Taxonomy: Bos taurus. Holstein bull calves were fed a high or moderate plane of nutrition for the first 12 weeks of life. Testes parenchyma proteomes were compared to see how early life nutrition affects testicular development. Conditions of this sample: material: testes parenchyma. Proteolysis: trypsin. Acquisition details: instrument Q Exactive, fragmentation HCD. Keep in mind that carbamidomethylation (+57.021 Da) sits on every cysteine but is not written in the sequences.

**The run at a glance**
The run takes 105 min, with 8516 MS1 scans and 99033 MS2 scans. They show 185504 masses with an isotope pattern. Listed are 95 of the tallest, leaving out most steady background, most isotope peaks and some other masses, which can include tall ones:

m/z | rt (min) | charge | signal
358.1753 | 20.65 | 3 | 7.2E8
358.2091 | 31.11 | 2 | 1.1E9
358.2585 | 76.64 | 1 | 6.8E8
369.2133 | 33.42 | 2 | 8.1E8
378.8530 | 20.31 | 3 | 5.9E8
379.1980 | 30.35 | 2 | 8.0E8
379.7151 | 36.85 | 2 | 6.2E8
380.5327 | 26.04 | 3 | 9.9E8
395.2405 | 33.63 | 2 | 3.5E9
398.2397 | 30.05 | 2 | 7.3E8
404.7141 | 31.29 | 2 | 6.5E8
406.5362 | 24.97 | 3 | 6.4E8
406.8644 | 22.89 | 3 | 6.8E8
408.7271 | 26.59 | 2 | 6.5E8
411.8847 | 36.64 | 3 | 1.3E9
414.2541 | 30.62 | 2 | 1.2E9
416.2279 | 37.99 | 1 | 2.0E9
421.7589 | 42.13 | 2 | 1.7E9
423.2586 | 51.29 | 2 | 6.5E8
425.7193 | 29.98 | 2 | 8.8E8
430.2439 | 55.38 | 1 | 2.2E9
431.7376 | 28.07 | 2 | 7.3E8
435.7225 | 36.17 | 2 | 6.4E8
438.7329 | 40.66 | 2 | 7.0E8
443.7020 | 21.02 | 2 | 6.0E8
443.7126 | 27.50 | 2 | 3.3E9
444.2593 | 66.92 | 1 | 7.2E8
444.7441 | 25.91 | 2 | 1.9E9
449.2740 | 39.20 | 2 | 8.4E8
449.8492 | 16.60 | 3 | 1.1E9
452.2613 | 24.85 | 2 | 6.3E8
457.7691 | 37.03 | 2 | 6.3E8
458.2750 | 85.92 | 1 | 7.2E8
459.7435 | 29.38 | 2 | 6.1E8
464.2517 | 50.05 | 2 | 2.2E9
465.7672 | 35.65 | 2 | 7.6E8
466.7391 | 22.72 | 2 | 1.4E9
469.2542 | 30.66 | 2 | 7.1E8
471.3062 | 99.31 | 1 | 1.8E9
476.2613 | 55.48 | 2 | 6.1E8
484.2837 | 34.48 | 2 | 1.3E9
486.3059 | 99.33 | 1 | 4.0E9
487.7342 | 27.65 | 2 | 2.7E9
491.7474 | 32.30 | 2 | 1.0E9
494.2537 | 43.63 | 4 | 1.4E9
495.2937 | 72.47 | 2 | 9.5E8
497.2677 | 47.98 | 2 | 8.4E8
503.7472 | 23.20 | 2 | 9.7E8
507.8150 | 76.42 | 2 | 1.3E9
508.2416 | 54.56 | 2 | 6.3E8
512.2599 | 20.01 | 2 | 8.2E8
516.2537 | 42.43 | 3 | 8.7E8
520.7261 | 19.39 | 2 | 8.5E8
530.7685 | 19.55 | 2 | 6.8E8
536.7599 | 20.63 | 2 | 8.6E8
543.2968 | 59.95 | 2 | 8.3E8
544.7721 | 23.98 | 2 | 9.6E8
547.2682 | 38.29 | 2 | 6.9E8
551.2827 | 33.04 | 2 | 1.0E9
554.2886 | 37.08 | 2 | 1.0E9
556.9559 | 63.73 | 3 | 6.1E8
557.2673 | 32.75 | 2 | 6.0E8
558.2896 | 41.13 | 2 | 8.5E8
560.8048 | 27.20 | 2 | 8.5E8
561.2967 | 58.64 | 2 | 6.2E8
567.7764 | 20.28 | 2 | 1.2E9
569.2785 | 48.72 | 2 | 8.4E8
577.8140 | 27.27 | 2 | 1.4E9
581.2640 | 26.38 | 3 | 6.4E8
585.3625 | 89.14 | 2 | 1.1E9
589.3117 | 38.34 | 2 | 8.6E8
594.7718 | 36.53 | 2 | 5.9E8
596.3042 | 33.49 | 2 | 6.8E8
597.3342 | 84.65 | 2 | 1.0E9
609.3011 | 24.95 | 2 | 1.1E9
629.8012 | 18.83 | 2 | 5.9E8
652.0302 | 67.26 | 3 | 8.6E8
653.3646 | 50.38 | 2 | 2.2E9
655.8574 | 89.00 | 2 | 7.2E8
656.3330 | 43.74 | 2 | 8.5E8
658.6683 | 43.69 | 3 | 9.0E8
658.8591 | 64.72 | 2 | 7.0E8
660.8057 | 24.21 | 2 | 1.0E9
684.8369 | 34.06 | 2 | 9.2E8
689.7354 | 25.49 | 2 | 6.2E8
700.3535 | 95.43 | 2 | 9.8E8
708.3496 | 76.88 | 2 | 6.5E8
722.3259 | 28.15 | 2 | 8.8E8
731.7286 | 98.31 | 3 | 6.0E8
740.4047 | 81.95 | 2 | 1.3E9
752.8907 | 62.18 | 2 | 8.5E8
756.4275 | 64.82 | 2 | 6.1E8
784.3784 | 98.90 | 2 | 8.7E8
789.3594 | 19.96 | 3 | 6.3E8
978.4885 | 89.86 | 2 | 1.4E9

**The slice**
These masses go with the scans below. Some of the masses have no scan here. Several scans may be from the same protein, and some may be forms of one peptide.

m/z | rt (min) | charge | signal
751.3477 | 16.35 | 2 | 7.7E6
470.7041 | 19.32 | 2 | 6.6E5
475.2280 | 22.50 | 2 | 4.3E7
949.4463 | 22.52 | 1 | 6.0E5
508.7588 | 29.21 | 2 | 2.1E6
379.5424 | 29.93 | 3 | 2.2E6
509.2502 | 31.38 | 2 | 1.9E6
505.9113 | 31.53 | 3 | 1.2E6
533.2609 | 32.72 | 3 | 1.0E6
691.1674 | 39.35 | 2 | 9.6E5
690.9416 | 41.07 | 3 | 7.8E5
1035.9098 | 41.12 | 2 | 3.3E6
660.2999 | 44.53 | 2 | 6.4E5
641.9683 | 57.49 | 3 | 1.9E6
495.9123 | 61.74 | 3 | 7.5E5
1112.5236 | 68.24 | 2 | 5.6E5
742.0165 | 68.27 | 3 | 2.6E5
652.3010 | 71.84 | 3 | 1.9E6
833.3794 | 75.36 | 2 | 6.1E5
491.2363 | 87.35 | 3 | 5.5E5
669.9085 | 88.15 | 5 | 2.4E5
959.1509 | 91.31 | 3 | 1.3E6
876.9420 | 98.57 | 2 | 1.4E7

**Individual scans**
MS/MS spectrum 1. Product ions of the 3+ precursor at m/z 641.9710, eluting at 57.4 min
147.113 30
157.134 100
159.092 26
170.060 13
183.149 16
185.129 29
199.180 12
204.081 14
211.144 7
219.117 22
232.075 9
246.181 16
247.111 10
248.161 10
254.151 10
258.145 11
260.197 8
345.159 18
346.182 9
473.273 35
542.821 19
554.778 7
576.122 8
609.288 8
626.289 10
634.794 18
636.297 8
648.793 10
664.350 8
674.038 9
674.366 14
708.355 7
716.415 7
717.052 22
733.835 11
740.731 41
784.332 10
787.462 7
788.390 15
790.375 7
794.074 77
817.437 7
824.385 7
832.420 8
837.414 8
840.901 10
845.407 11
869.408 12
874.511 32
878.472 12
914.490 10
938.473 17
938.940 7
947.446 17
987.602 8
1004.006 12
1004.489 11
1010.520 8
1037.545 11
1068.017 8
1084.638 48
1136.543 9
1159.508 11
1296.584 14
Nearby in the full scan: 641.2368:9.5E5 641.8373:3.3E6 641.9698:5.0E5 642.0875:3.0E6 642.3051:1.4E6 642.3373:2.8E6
Top hit: no reliable match

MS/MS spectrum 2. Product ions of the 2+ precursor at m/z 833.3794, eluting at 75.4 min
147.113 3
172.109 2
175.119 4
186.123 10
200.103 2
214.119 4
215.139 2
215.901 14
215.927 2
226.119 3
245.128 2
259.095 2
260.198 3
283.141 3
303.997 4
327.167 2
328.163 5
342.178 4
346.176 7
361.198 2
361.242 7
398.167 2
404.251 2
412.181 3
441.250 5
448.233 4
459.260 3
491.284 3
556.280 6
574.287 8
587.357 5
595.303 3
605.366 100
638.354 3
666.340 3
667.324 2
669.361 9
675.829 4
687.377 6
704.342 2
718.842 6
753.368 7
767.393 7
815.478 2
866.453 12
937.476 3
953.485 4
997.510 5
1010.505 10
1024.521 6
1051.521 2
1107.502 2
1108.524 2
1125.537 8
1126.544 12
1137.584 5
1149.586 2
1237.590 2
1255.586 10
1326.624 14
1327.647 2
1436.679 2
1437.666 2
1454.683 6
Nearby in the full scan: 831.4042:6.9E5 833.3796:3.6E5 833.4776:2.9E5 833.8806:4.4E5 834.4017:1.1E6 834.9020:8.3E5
Top hit: EEGPQDGSLSAFSWR (confidence 0.99)
Source protein: Chondroitin sulfate proteoglycan 4 (CSPG4, F1MY84)
Explained peaks: y1 at 175.119 | b2 at 259.095 | y2 at 361.198 | y3 at 448.233 | y4 at 595.303 | y5 at 666.340 | y12-NH3^2 at 667.324 | y12^2 at 675.829 | y13^2 at 704.342 | y6 at 753.368 | y7 at 866.453 | y8 at 953.485 | y9 at 1010.505 | y10-NH3 at 1108.524 | y10 at 1125.537

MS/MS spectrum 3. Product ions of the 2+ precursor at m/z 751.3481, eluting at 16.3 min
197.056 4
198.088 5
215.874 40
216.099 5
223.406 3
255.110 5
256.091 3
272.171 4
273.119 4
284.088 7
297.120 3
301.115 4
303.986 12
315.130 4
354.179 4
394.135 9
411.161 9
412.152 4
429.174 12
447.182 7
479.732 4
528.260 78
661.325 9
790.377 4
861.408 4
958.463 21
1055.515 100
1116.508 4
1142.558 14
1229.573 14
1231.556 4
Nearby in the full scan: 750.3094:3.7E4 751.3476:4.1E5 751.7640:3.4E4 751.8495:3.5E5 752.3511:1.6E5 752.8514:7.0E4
Top hit: GSQSSPPAESQSSPR (confidence 0.99)
Source protein: Protein 4.1 (EPB41L2, A0A3Q1LWK1)
Explained peaks: int. SQ-H2O at 198.088 | int. SQ at 216.099 | b3-H2O at 255.110 | b3-NH3 at 256.091 | y2 at 272.171 | b3 at 273.119 | b5-H2O at 429.174 | b5 at 447.182 | y9^2 at 479.732 | y10^2 at 528.260 | y6 at 661.325 | y7 at 790.377 | y8 at 861.408 | y9 at 958.463 | y10 at 1055.515 | y11 at 1142.558 | y12 at 1229.573

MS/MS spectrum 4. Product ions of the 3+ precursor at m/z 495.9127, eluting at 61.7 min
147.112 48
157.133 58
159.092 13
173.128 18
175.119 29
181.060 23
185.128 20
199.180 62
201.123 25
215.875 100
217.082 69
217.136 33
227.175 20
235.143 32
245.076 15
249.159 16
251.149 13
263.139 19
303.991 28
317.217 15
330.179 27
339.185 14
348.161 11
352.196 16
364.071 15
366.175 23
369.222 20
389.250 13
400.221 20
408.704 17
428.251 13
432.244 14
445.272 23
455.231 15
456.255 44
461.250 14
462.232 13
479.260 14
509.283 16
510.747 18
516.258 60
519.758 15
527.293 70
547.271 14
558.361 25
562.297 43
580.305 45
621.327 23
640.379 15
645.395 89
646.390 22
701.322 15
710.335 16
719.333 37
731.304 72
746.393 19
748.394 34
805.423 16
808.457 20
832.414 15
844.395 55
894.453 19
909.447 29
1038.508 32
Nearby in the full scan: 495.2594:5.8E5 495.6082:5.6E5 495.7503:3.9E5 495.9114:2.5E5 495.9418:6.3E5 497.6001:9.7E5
Top hit: DEPLHALYDGVEK (confidence 0.99)
Source protein: Asparagine synthetase [glutamine-hydrolyzing] (ASNS, Q1LZA3)
Explained peaks: y1 at 147.112 | a2 at 217.082 | b2 at 245.076 | y4 at 432.244 | y9^2 at 516.258 | y5 at 547.271 | y11^2 at 621.327 | y6 at 710.335 | y8 at 894.453
Probable co-eluting peptide: EVHLTPYSLQAVK (3+), giving y3 at 317.217 | b3 at 366.175 | y4 at 445.272 | b4 at 479.260 | y5 at 558.361 | b5 at 580.305 | y6 at 645.395 | y7 at 808.457

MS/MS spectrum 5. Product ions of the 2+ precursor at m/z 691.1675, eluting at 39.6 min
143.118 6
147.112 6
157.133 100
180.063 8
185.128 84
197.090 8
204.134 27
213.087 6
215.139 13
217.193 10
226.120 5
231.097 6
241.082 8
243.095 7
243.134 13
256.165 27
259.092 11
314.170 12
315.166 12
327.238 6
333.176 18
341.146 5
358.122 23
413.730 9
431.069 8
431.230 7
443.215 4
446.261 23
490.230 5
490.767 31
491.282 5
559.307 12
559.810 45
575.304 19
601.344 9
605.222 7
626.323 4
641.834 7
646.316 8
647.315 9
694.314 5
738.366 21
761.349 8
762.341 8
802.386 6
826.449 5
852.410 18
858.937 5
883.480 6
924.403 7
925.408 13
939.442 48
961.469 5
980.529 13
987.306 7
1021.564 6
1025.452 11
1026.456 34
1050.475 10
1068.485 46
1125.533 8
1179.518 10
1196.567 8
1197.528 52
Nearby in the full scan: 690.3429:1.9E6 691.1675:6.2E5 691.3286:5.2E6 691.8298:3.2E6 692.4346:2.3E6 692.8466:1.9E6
Top hit: unknown
Seems to contain ions of: ALEESNYELEGK (2+), giving y1 at 147.112 | b2 at 185.128 | y2 at 204.134 | b3 at 314.170 | y3 at 333.176 | b4 at 443.215 | y4 at 446.261 | y5 at 575.304 | y6 at 738.366 | y7 at 852.410 | y8 at 939.442 | y9 at 1068.485 | y10 at 1197.528

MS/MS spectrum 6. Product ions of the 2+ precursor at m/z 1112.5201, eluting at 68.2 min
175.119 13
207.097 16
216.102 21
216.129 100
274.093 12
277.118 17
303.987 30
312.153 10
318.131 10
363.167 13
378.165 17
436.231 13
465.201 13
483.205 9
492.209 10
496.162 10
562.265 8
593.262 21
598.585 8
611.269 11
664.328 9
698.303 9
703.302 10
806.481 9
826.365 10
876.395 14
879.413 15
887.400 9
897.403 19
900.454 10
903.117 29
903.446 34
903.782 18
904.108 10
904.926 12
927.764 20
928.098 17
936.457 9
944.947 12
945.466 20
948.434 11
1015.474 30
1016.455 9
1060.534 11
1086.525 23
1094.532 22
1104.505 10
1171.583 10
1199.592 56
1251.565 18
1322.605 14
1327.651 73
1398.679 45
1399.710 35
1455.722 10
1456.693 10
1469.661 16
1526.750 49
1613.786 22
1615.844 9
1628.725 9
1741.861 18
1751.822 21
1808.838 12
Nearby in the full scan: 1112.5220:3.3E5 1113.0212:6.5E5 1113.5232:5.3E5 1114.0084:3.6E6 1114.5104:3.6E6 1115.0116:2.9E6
Top hit: LSELDDRADALQAGASQFETS (confidence 0.99)
Source protein: Vesicle-associated membrane protein 3 (VAMP3, Q2KJD2) (or a close relative)
Explained peaks: y2 at 207.097 | int. FE at 277.118 | b3-H2O at 312.153 | y3-H2O at 318.131 | int. SQF at 363.167 | int. FET at 378.165 | y4-H2O at 465.201 | y4 at 483.205 | int. SQFE at 492.209 | y5-H2O at 593.262 | y5 at 611.269 | b12^2 at 664.328 | y6 at 698.303 | y8 at 826.365 | y9 at 897.403 | b8 at 900.454 | b18-NH3^2 at 936.457 | b18^2 at 944.947 | b9 at 1015.474 | b10 at 1086.525 | b11 at 1199.592 | b12 at 1327.651 | b13 at 1398.679 | b14 at 1455.722 | b15 at 1526.750 | b16 at 1613.786 | b17 at 1741.861

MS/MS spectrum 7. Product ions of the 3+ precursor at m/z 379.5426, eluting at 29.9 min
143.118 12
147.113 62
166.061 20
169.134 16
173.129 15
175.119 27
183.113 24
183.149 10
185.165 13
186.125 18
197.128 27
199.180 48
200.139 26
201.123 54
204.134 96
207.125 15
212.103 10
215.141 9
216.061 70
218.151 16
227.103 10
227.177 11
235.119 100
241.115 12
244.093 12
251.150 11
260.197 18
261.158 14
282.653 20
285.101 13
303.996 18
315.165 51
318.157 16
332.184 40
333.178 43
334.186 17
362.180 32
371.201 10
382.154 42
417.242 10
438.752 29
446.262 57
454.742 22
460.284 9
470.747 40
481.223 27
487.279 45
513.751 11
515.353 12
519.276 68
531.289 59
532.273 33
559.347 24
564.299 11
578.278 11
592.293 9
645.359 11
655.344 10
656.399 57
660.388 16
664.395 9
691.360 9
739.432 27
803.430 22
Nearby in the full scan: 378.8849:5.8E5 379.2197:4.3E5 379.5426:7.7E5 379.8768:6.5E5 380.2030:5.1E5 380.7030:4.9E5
Top hit: VPHM(ox)PLIEGK (confidence 0.99)
Source protein: Protein 4.1 (EPB41L2, A0A3Q1LWK1)
Explained peaks: y1 at 147.113 | a2 at 169.134 | y2-H2O at 186.125 | b2 at 197.128 | y2 at 204.134 | b4^2 at 241.115 | y3-H2O at 315.165 | y3 at 333.178 | b3 at 334.186 | int. PHM(ox) at 382.154 | y8-CH4SO^2 at 438.752 | y4 at 446.262 | y8^2 at 470.747 | b4 at 481.223 | y9-CH4SO^2 at 487.279 | y9^2 at 519.276 | y5 at 559.347 | b5 at 578.278 | int. PHM(ox)PL at 592.293 | y6 at 656.399 | b6 at 691.360 | y7-CH4SO at 739.432 | y7 at 803.430

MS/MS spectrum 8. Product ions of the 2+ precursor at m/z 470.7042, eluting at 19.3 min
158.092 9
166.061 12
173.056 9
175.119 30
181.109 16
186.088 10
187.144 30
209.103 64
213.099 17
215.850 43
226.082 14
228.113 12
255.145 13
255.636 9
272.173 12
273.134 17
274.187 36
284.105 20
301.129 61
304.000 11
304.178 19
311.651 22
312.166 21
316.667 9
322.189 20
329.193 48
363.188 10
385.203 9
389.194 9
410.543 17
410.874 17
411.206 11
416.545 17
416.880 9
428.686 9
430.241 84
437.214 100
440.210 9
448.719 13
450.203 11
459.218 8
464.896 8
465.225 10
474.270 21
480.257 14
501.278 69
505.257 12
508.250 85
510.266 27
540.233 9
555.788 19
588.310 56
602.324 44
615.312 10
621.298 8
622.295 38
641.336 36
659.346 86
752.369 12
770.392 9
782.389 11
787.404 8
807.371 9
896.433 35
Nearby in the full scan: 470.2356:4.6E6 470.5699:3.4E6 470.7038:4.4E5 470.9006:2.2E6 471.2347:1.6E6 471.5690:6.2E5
Top hit: DGEEPTVHG (confidence 0.90)
Source protein: Metallo-beta-lactamase domain-containing protein 1 (MBLAC1, Q2HJB0)
Explained peaks: b2 at 173.056 | y2 at 213.099 | y5^2 at 255.636 | y3 at 312.166 | y5 at 510.266 | y6-H2O at 621.298 | y8-H2O at 807.371
Probable co-eluting peptide: HALDANQGTATGPR (3+), giving y1 at 175.119 | b2 at 209.103 | y2 at 272.173 | b3 at 322.189 | y3 at 329.193 | y4 at 430.241 | b4 at 437.214 | y5 at 501.278 | b5 at 508.250 | y6 at 602.324 | b6 at 622.295 | y7 at 659.346 | y8 at 787.404

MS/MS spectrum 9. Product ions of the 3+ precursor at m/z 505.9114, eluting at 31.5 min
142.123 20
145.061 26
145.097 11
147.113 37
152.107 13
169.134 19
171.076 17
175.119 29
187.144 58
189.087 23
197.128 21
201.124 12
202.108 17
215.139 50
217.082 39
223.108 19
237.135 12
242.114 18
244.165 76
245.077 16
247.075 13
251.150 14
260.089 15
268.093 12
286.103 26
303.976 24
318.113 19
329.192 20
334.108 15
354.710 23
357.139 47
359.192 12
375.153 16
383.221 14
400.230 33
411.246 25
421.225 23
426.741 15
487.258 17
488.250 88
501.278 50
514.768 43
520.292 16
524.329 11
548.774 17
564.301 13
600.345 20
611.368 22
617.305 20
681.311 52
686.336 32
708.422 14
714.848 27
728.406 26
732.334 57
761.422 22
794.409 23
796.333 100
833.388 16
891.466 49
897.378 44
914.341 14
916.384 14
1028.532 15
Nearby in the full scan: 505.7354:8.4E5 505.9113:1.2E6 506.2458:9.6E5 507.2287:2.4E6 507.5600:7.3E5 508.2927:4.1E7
Top hit: SGDEVHYQVTAGPR (confidence 0.99)
Source protein: Chondroitin sulfate proteoglycan 4 (CSPG4, F1MY84)
Explained peaks: b2 at 145.061 | y1 at 175.119 | b3 at 260.089 | y3 at 329.192 | y4 at 400.230 | y5 at 501.278 | y9^2 at 514.768 | y10^2 at 564.301 | y6 at 600.345 | y12^2 at 686.336 | y13^2 at 714.848 | y7 at 728.406 | y8 at 891.466 | b8 at 916.384 | y9 at 1028.532

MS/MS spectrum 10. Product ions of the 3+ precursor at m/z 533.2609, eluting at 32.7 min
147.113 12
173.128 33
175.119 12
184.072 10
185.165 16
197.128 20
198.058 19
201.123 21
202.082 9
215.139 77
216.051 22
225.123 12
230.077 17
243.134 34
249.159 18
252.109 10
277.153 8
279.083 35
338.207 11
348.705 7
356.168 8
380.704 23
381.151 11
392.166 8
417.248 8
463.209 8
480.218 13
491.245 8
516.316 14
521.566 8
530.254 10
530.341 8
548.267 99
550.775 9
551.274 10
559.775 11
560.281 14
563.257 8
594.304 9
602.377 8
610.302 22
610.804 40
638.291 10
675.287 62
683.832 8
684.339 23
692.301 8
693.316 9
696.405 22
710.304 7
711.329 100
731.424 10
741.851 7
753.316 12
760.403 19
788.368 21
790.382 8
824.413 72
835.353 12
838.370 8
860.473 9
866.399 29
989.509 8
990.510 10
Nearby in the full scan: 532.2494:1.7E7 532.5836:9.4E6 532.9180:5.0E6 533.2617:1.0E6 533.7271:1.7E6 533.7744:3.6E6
Top hit: NHEVTEQPM(ox)VLER (confidence 0.90)
Source protein: Sulfatase N-terminal domain-containing protein (LOC516494, A0ABI0NMJ8)
Explained peaks: y1 at 175.119 | b2 at 252.109 | y6-CH4SO^2 at 348.705 | y6^2 at 380.704 | b3 at 381.151 | y3 at 417.248 | b4 at 480.218 | y4 at 516.316 | y9-H2O^2 at 550.775 | y9-NH3^2 at 551.274 | y9^2 at 559.775 | y9^2 isotope at 560.281 | b5-H2O at 563.257 | b6-H2O at 692.301 | y6-CH4SO at 696.405 | b6 at 710.304 | y6 at 760.403 | b7 at 838.370

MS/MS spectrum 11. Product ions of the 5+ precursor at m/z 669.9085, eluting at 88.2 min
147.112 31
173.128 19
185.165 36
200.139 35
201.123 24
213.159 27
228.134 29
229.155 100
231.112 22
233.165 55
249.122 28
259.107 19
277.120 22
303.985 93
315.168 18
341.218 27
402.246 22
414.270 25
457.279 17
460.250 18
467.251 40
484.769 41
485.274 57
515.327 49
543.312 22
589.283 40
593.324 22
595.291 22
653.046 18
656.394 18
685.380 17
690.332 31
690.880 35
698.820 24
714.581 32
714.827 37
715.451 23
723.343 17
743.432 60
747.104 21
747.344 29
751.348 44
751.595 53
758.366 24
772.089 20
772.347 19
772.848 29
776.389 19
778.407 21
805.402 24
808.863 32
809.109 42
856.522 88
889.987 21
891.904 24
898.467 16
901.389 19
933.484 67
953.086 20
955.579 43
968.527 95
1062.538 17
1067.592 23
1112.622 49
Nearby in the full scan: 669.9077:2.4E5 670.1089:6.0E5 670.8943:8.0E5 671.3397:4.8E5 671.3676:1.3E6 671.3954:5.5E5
Top hit: not identified
Seems to contain ions of: LGGSAVISLEGKPL (2+), giving b3 at 228.134 | y2 at 229.155 | b4 at 315.168 | y4 at 414.270 | b6 at 485.274 | y5 at 543.312 | y6 at 656.394 | y7 at 743.432 | y9 at 955.579

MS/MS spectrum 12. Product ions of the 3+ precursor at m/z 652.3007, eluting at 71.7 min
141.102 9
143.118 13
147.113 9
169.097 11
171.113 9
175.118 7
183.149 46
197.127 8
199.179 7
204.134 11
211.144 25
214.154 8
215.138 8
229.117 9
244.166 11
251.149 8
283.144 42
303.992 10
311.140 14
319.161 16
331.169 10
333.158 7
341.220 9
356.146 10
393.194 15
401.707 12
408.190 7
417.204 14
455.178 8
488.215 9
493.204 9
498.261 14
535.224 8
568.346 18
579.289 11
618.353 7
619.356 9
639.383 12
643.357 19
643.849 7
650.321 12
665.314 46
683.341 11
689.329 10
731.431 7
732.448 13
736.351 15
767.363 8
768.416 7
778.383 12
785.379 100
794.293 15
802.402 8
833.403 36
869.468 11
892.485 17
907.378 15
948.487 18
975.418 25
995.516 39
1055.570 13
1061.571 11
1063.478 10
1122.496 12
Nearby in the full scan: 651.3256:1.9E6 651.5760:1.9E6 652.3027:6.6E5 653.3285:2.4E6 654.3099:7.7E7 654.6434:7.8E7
Top hit: YSFHPVEDFPAPEEYK (confidence 0.90)
Source protein: WAS/WASL interacting protein family member 2 (WIPF2, E1B777)
Explained peaks: y1 at 147.113 | y5^2 at 333.158 | y7^2 at 417.204 | b8^2 at 488.215 | b4 at 535.224 | y5 at 665.314 | y6 at 736.351 | y7 at 833.403 | b8 at 975.418 | b9 at 1122.496
Probable co-eluting peptide: HGEPEEDIVGLQAFQER (3+), giving y1 at 175.118 | y4 at 579.289 | y5 at 650.321 | y6 at 778.383 | b7 at 794.293 | b8 at 907.378 | y8 at 948.487

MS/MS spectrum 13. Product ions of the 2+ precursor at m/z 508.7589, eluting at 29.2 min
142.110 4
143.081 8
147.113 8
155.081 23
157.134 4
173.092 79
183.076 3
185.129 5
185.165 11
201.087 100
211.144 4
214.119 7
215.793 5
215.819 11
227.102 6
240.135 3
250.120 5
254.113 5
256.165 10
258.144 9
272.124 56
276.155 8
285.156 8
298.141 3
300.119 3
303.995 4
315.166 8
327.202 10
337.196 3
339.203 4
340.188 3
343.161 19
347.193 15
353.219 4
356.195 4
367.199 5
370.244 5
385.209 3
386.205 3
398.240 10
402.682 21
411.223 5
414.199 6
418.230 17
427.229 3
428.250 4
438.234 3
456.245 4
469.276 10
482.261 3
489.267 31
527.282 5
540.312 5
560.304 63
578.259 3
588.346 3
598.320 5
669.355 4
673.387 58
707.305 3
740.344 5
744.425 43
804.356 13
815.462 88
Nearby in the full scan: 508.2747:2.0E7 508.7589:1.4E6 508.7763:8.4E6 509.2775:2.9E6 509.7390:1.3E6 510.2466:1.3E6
Top hit: VIPEEMNGK (confidence 0.90)
Source protein: Protein 4.1 (EPB41L2, A0A3Q1LWK1)
Explained peaks: y1 at 147.113 | a2 at 185.165 | y7^2 at 402.682 | y5 at 578.259 | y6 at 707.305 | y7 at 804.356
Probable co-eluting peptide: AEAALAAAAEK (2+), giving b2 at 201.087 | b3 at 272.124 | y2 at 276.155 | b4 at 343.161 | y3 at 347.193 | y4 at 418.230 | b5 at 456.245 | y5 at 489.267 | b6 at 527.282 | y6 at 560.304 | b7 at 598.320 | b8 at 669.355 | y7 at 673.387 | y8 at 744.425 | y9 at 815.462

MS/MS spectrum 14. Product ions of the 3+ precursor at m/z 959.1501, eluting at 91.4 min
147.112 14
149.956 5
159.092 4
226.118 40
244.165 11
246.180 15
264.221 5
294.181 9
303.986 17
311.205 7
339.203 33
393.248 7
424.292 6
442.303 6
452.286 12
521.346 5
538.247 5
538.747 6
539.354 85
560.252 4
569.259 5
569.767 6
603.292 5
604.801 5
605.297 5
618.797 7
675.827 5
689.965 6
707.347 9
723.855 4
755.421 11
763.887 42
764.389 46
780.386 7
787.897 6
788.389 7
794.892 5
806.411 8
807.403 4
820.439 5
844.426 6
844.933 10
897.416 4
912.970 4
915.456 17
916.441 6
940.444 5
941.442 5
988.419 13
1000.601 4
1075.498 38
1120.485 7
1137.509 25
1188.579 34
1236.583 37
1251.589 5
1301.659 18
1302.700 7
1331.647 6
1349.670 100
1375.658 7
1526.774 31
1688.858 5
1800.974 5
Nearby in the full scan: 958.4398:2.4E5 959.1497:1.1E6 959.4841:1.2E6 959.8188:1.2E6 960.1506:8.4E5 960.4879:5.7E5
Top hit: VNGEVAHVDTDVLPQIICCSEPPVVK (confidence 0.99)
Source protein: Protein 4.1 (EPB41L2, A0A3Q1LWK1)
Explained peaks: y1 at 147.112 | int. PQ at 226.118 | y2 at 246.180 | int. PPV at 294.181 | int. LPQ at 339.203 | int. PPVV at 393.248 | y4-H2O at 424.292 | y4 at 442.303 | int. LPQI at 452.286 | y9^2 at 538.247 | y9^2 isotope at 538.747 | y5 at 539.354 | b11-H2O^2 at 560.252 | b11^2 at 569.259 | b12^2 at 618.797 | b7 at 707.347 | b14^2 at 723.855 | y7 at 755.421 | y13^2 at 763.887 | y13^2 isotope at 764.389 | b15^2 at 787.897 | b8-H2O at 788.389 | b8 at 806.411 | y14^2 at 820.439 | b16^2 at 844.426 | b16^2 isotope at 844.933 | y8 at 915.456 | y9 at 1075.498 | b11-NH3 at 1120.485 | b11 at 1137.509 | y10 at 1188.579 | b12 at 1236.583 | y11 at 1301.659 | y24^2 at 1331.647 | b13 at 1349.670 | y13 at 1526.774 | b17 at 1800.974

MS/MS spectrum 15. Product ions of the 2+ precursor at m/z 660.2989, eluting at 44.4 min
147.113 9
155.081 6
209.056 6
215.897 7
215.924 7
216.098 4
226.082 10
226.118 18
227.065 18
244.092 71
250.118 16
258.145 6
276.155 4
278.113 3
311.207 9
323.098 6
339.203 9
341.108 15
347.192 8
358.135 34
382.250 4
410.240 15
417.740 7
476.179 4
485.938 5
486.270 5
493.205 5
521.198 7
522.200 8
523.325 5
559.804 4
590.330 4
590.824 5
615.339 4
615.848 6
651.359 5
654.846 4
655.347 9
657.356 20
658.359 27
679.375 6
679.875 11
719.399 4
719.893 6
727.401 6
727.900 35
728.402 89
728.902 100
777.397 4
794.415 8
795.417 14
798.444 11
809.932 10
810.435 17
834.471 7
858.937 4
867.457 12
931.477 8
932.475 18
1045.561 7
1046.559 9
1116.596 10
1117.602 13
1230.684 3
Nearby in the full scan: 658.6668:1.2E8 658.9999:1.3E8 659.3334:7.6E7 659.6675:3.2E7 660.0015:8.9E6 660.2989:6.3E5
Top hit: none found

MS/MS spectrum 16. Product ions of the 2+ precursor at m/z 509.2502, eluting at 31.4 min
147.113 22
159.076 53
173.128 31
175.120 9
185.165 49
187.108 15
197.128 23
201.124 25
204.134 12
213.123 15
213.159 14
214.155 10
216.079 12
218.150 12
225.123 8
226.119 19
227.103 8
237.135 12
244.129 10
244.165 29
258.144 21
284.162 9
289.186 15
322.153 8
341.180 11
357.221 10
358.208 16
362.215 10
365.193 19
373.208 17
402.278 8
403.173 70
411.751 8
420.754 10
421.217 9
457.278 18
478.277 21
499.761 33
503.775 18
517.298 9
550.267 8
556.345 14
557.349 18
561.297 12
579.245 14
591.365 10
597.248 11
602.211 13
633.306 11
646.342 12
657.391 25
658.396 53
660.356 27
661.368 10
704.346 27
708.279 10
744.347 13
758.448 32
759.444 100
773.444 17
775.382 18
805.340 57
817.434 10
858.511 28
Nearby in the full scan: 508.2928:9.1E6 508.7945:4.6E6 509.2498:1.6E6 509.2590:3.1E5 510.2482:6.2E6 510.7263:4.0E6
Relative to scan 13, the neutral mass is about 0.98 Da heavier. Shared peaks include that scan's y1. Shifted by that mass, divided by the ion's charge: that scan's y5 to 579.245, y7 to 805.340, y7^2 to 403.173.
Top hit: VIPEEMN(deam)GK (confidence 0.95)
Source protein: Protein 4.1 (EPB41L2, A0A3Q1LWK1)
Explained peaks: y1 at 147.113 | a2 at 185.165 | y2-NH3 at 187.108 | y2 at 204.134 | b2 at 213.159 | y7^2 at 403.173 | y5 at 579.245 | int. PEEMN(deam) at 602.211 | y7 at 805.340

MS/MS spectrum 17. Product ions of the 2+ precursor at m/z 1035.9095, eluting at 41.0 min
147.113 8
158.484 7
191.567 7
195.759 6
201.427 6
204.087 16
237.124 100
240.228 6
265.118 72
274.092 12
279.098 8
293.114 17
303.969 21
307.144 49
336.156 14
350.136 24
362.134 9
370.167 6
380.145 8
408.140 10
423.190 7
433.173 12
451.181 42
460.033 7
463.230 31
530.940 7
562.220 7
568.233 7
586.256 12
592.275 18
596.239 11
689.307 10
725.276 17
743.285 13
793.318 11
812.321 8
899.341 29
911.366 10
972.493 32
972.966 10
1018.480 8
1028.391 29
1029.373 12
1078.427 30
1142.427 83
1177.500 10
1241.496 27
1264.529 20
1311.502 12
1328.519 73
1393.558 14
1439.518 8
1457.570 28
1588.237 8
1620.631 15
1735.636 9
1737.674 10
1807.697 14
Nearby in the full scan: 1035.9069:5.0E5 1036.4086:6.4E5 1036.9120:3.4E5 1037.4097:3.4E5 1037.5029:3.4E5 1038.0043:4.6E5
Top hit: TYADYESVNECM(ox)EGVCK (confidence 0.99)
Source protein: Enhancer of rudimentary homolog (ERH, Q3SZC0)
Explained peaks: y1 at 147.113 | a2 at 237.124 | b2 at 265.118 | int. DY at 279.098 | int. YE at 293.114 | y2 at 307.144 | b3 at 336.156 | int. YAD at 350.136 | int. YES-H2O at 362.134 | int. YES at 380.145 | int. DYE at 408.140 | a4 at 423.190 | b4-H2O at 433.173 | b4 at 451.181 | y4 at 463.230 | y5 at 592.275 | b5-H2O at 596.239 | b6-H2O at 725.276 | b6 at 743.285 | y7 at 899.341 | y8 at 1028.391 | y9-CH4SO at 1078.427 | y9 at 1142.427 | y10-CH4SO at 1177.500 | y10 at 1241.496 | y11-CH4SO at 1264.529 | y11-NH3 at 1311.502 | y11 at 1328.519 | y12 at 1457.570 | y13 at 1620.631

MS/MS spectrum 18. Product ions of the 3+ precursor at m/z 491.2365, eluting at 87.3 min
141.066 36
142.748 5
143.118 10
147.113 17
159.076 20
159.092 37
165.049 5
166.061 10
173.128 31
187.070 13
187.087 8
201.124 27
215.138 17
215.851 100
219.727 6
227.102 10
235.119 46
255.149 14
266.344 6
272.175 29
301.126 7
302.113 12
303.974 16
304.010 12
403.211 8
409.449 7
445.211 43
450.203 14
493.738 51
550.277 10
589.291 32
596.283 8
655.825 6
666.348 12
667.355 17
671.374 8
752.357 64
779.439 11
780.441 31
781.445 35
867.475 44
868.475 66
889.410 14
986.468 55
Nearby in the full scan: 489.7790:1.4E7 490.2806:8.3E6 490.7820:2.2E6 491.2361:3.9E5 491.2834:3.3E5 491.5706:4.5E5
Top hit: ADWLPHYWMPR (confidence 0.99)
Source protein: Asparagine synthetase [glutamine-hydrolyzing] (ASNS, Q1LZA3)
Explained peaks: a2 at 159.076 | imm(W) at 159.092 | b2 at 187.070 | y2-NH3 at 255.149 | y2 at 272.175 | y3 at 403.211 | y6^2 at 445.211 | y7^2 at 493.738 | y8^2 at 550.277 | y4 at 589.291 | y5 at 752.357 | y6 at 889.410 | y7 at 986.468

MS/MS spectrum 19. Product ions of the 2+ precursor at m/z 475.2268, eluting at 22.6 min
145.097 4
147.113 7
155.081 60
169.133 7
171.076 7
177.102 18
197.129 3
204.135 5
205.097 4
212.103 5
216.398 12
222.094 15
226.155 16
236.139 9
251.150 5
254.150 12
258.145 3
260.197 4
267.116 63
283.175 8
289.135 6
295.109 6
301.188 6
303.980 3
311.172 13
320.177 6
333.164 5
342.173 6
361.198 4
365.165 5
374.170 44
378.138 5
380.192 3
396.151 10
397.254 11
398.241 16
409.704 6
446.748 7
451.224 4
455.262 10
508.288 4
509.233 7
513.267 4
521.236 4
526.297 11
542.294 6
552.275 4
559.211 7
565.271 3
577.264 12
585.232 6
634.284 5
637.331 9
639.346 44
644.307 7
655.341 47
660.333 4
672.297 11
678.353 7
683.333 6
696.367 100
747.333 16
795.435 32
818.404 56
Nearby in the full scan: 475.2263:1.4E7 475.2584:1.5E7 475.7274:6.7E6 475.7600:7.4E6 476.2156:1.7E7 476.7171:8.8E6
Top hit: MYEEHLK (confidence 0.99)
Source protein: Enhancer of rudimentary homolog (ERH, Q3SZC0)
Explained peaks: y1 at 147.113 | y2 at 260.197 | a2 at 267.116 | b2 at 295.109 | int. EEH-H2O at 378.138 | int. EHL at 380.192 | int. EEH at 396.151 | y3 at 397.254 | y6^2 at 409.704 | y4-H2O at 508.288 | int. EEHL at 509.233 | y4 at 526.297 | int. YEEH at 559.211 | y5-H2O at 637.331 | y5 at 655.341 | y6 at 818.404
Probable co-eluting peptide: GPVGPSGPPGK (2+), giving b2 at 155.081 | y2 at 204.135 | b3 at 254.150 | y3 at 301.188 | b4 at 311.172 | y4 at 398.241 | y5 at 455.262 | y6 at 542.294 | b7 at 552.275 | y7 at 639.346 | y8 at 696.367 | y9 at 795.435

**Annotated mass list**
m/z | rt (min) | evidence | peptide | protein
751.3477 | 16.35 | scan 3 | GSQSSPPAESQSSPR | EPB41L2
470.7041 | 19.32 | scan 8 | DGEEPTVHG | MBLAC1
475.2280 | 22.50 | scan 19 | MYEEHLK | ERH
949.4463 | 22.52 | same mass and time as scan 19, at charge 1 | MYEEHLK | ERH
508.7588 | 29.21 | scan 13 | VIPEEMNGK | EPB41L2
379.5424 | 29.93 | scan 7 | VPHM(ox)PLIEGK | EPB41L2
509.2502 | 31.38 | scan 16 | VIPEEMN(deam)GK | EPB41L2
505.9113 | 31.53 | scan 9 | SGDEVHYQVTAGPR | CSPG4
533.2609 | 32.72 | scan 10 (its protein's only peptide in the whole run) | NHEVTEQPM(ox)VLER | Sulfatase N-terminal domain-containing protein (A0ABI0NMJ8) (rests on one peptide)
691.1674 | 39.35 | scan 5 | unknown | -
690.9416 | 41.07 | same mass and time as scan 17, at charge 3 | TYADYESVNECM(ox)EGVCK | ERH
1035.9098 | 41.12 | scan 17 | TYADYESVNECM(ox)EGVCK | ERH
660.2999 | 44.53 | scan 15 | unknown | -
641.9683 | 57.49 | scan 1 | unknown | -
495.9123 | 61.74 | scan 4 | DEPLHALYDGVEK | ASNS
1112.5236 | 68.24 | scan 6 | LSELDDRADALQAGASQFETS | VAMP3 (or a close relative)
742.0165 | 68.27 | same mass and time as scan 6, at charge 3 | LSELDDRADALQAGASQFETS | VAMP3 (or a close relative)
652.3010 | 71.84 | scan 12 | YSFHPVEDFPAPEEYK | WIPF2
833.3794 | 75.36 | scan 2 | EEGPQDGSLSAFSWR | CSPG4
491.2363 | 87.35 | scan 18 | ADWLPHYWMPR | ASNS
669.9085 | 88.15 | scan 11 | unknown | -
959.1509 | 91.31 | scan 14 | VNGEVAHVDTDVLPQIICCSEPPVVK | EPB41L2
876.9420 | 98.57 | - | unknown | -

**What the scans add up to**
- Scans 2 and 9: 2 peptides of Chondroitin sulfate proteoglycan 4 (CSPG4, F1MY84). These scans cover residues 1157-1170 and 1406-1420 of its 2319 residues.
- Scans 3, 7, 13, 14 and 16: 4 peptides of Protein 4.1 (EPB41L2, A0A3Q1LWK1). These scans cover residues 46-60, 590-599, 744-752 and 891-916 of its 1046 residues.
- Scans 4 and 18: 2 peptides of Asparagine synthetase [glutamine-hydrolyzing] (ASNS, Q1LZA3). These scans cover residues 209-221 and 530-540 of its 561 residues.
- Scans 17 and 19: 2 peptides of Enhancer of rudimentary homolog (ERH, Q3SZC0). These scans cover residues 18-41 of its 104 residues.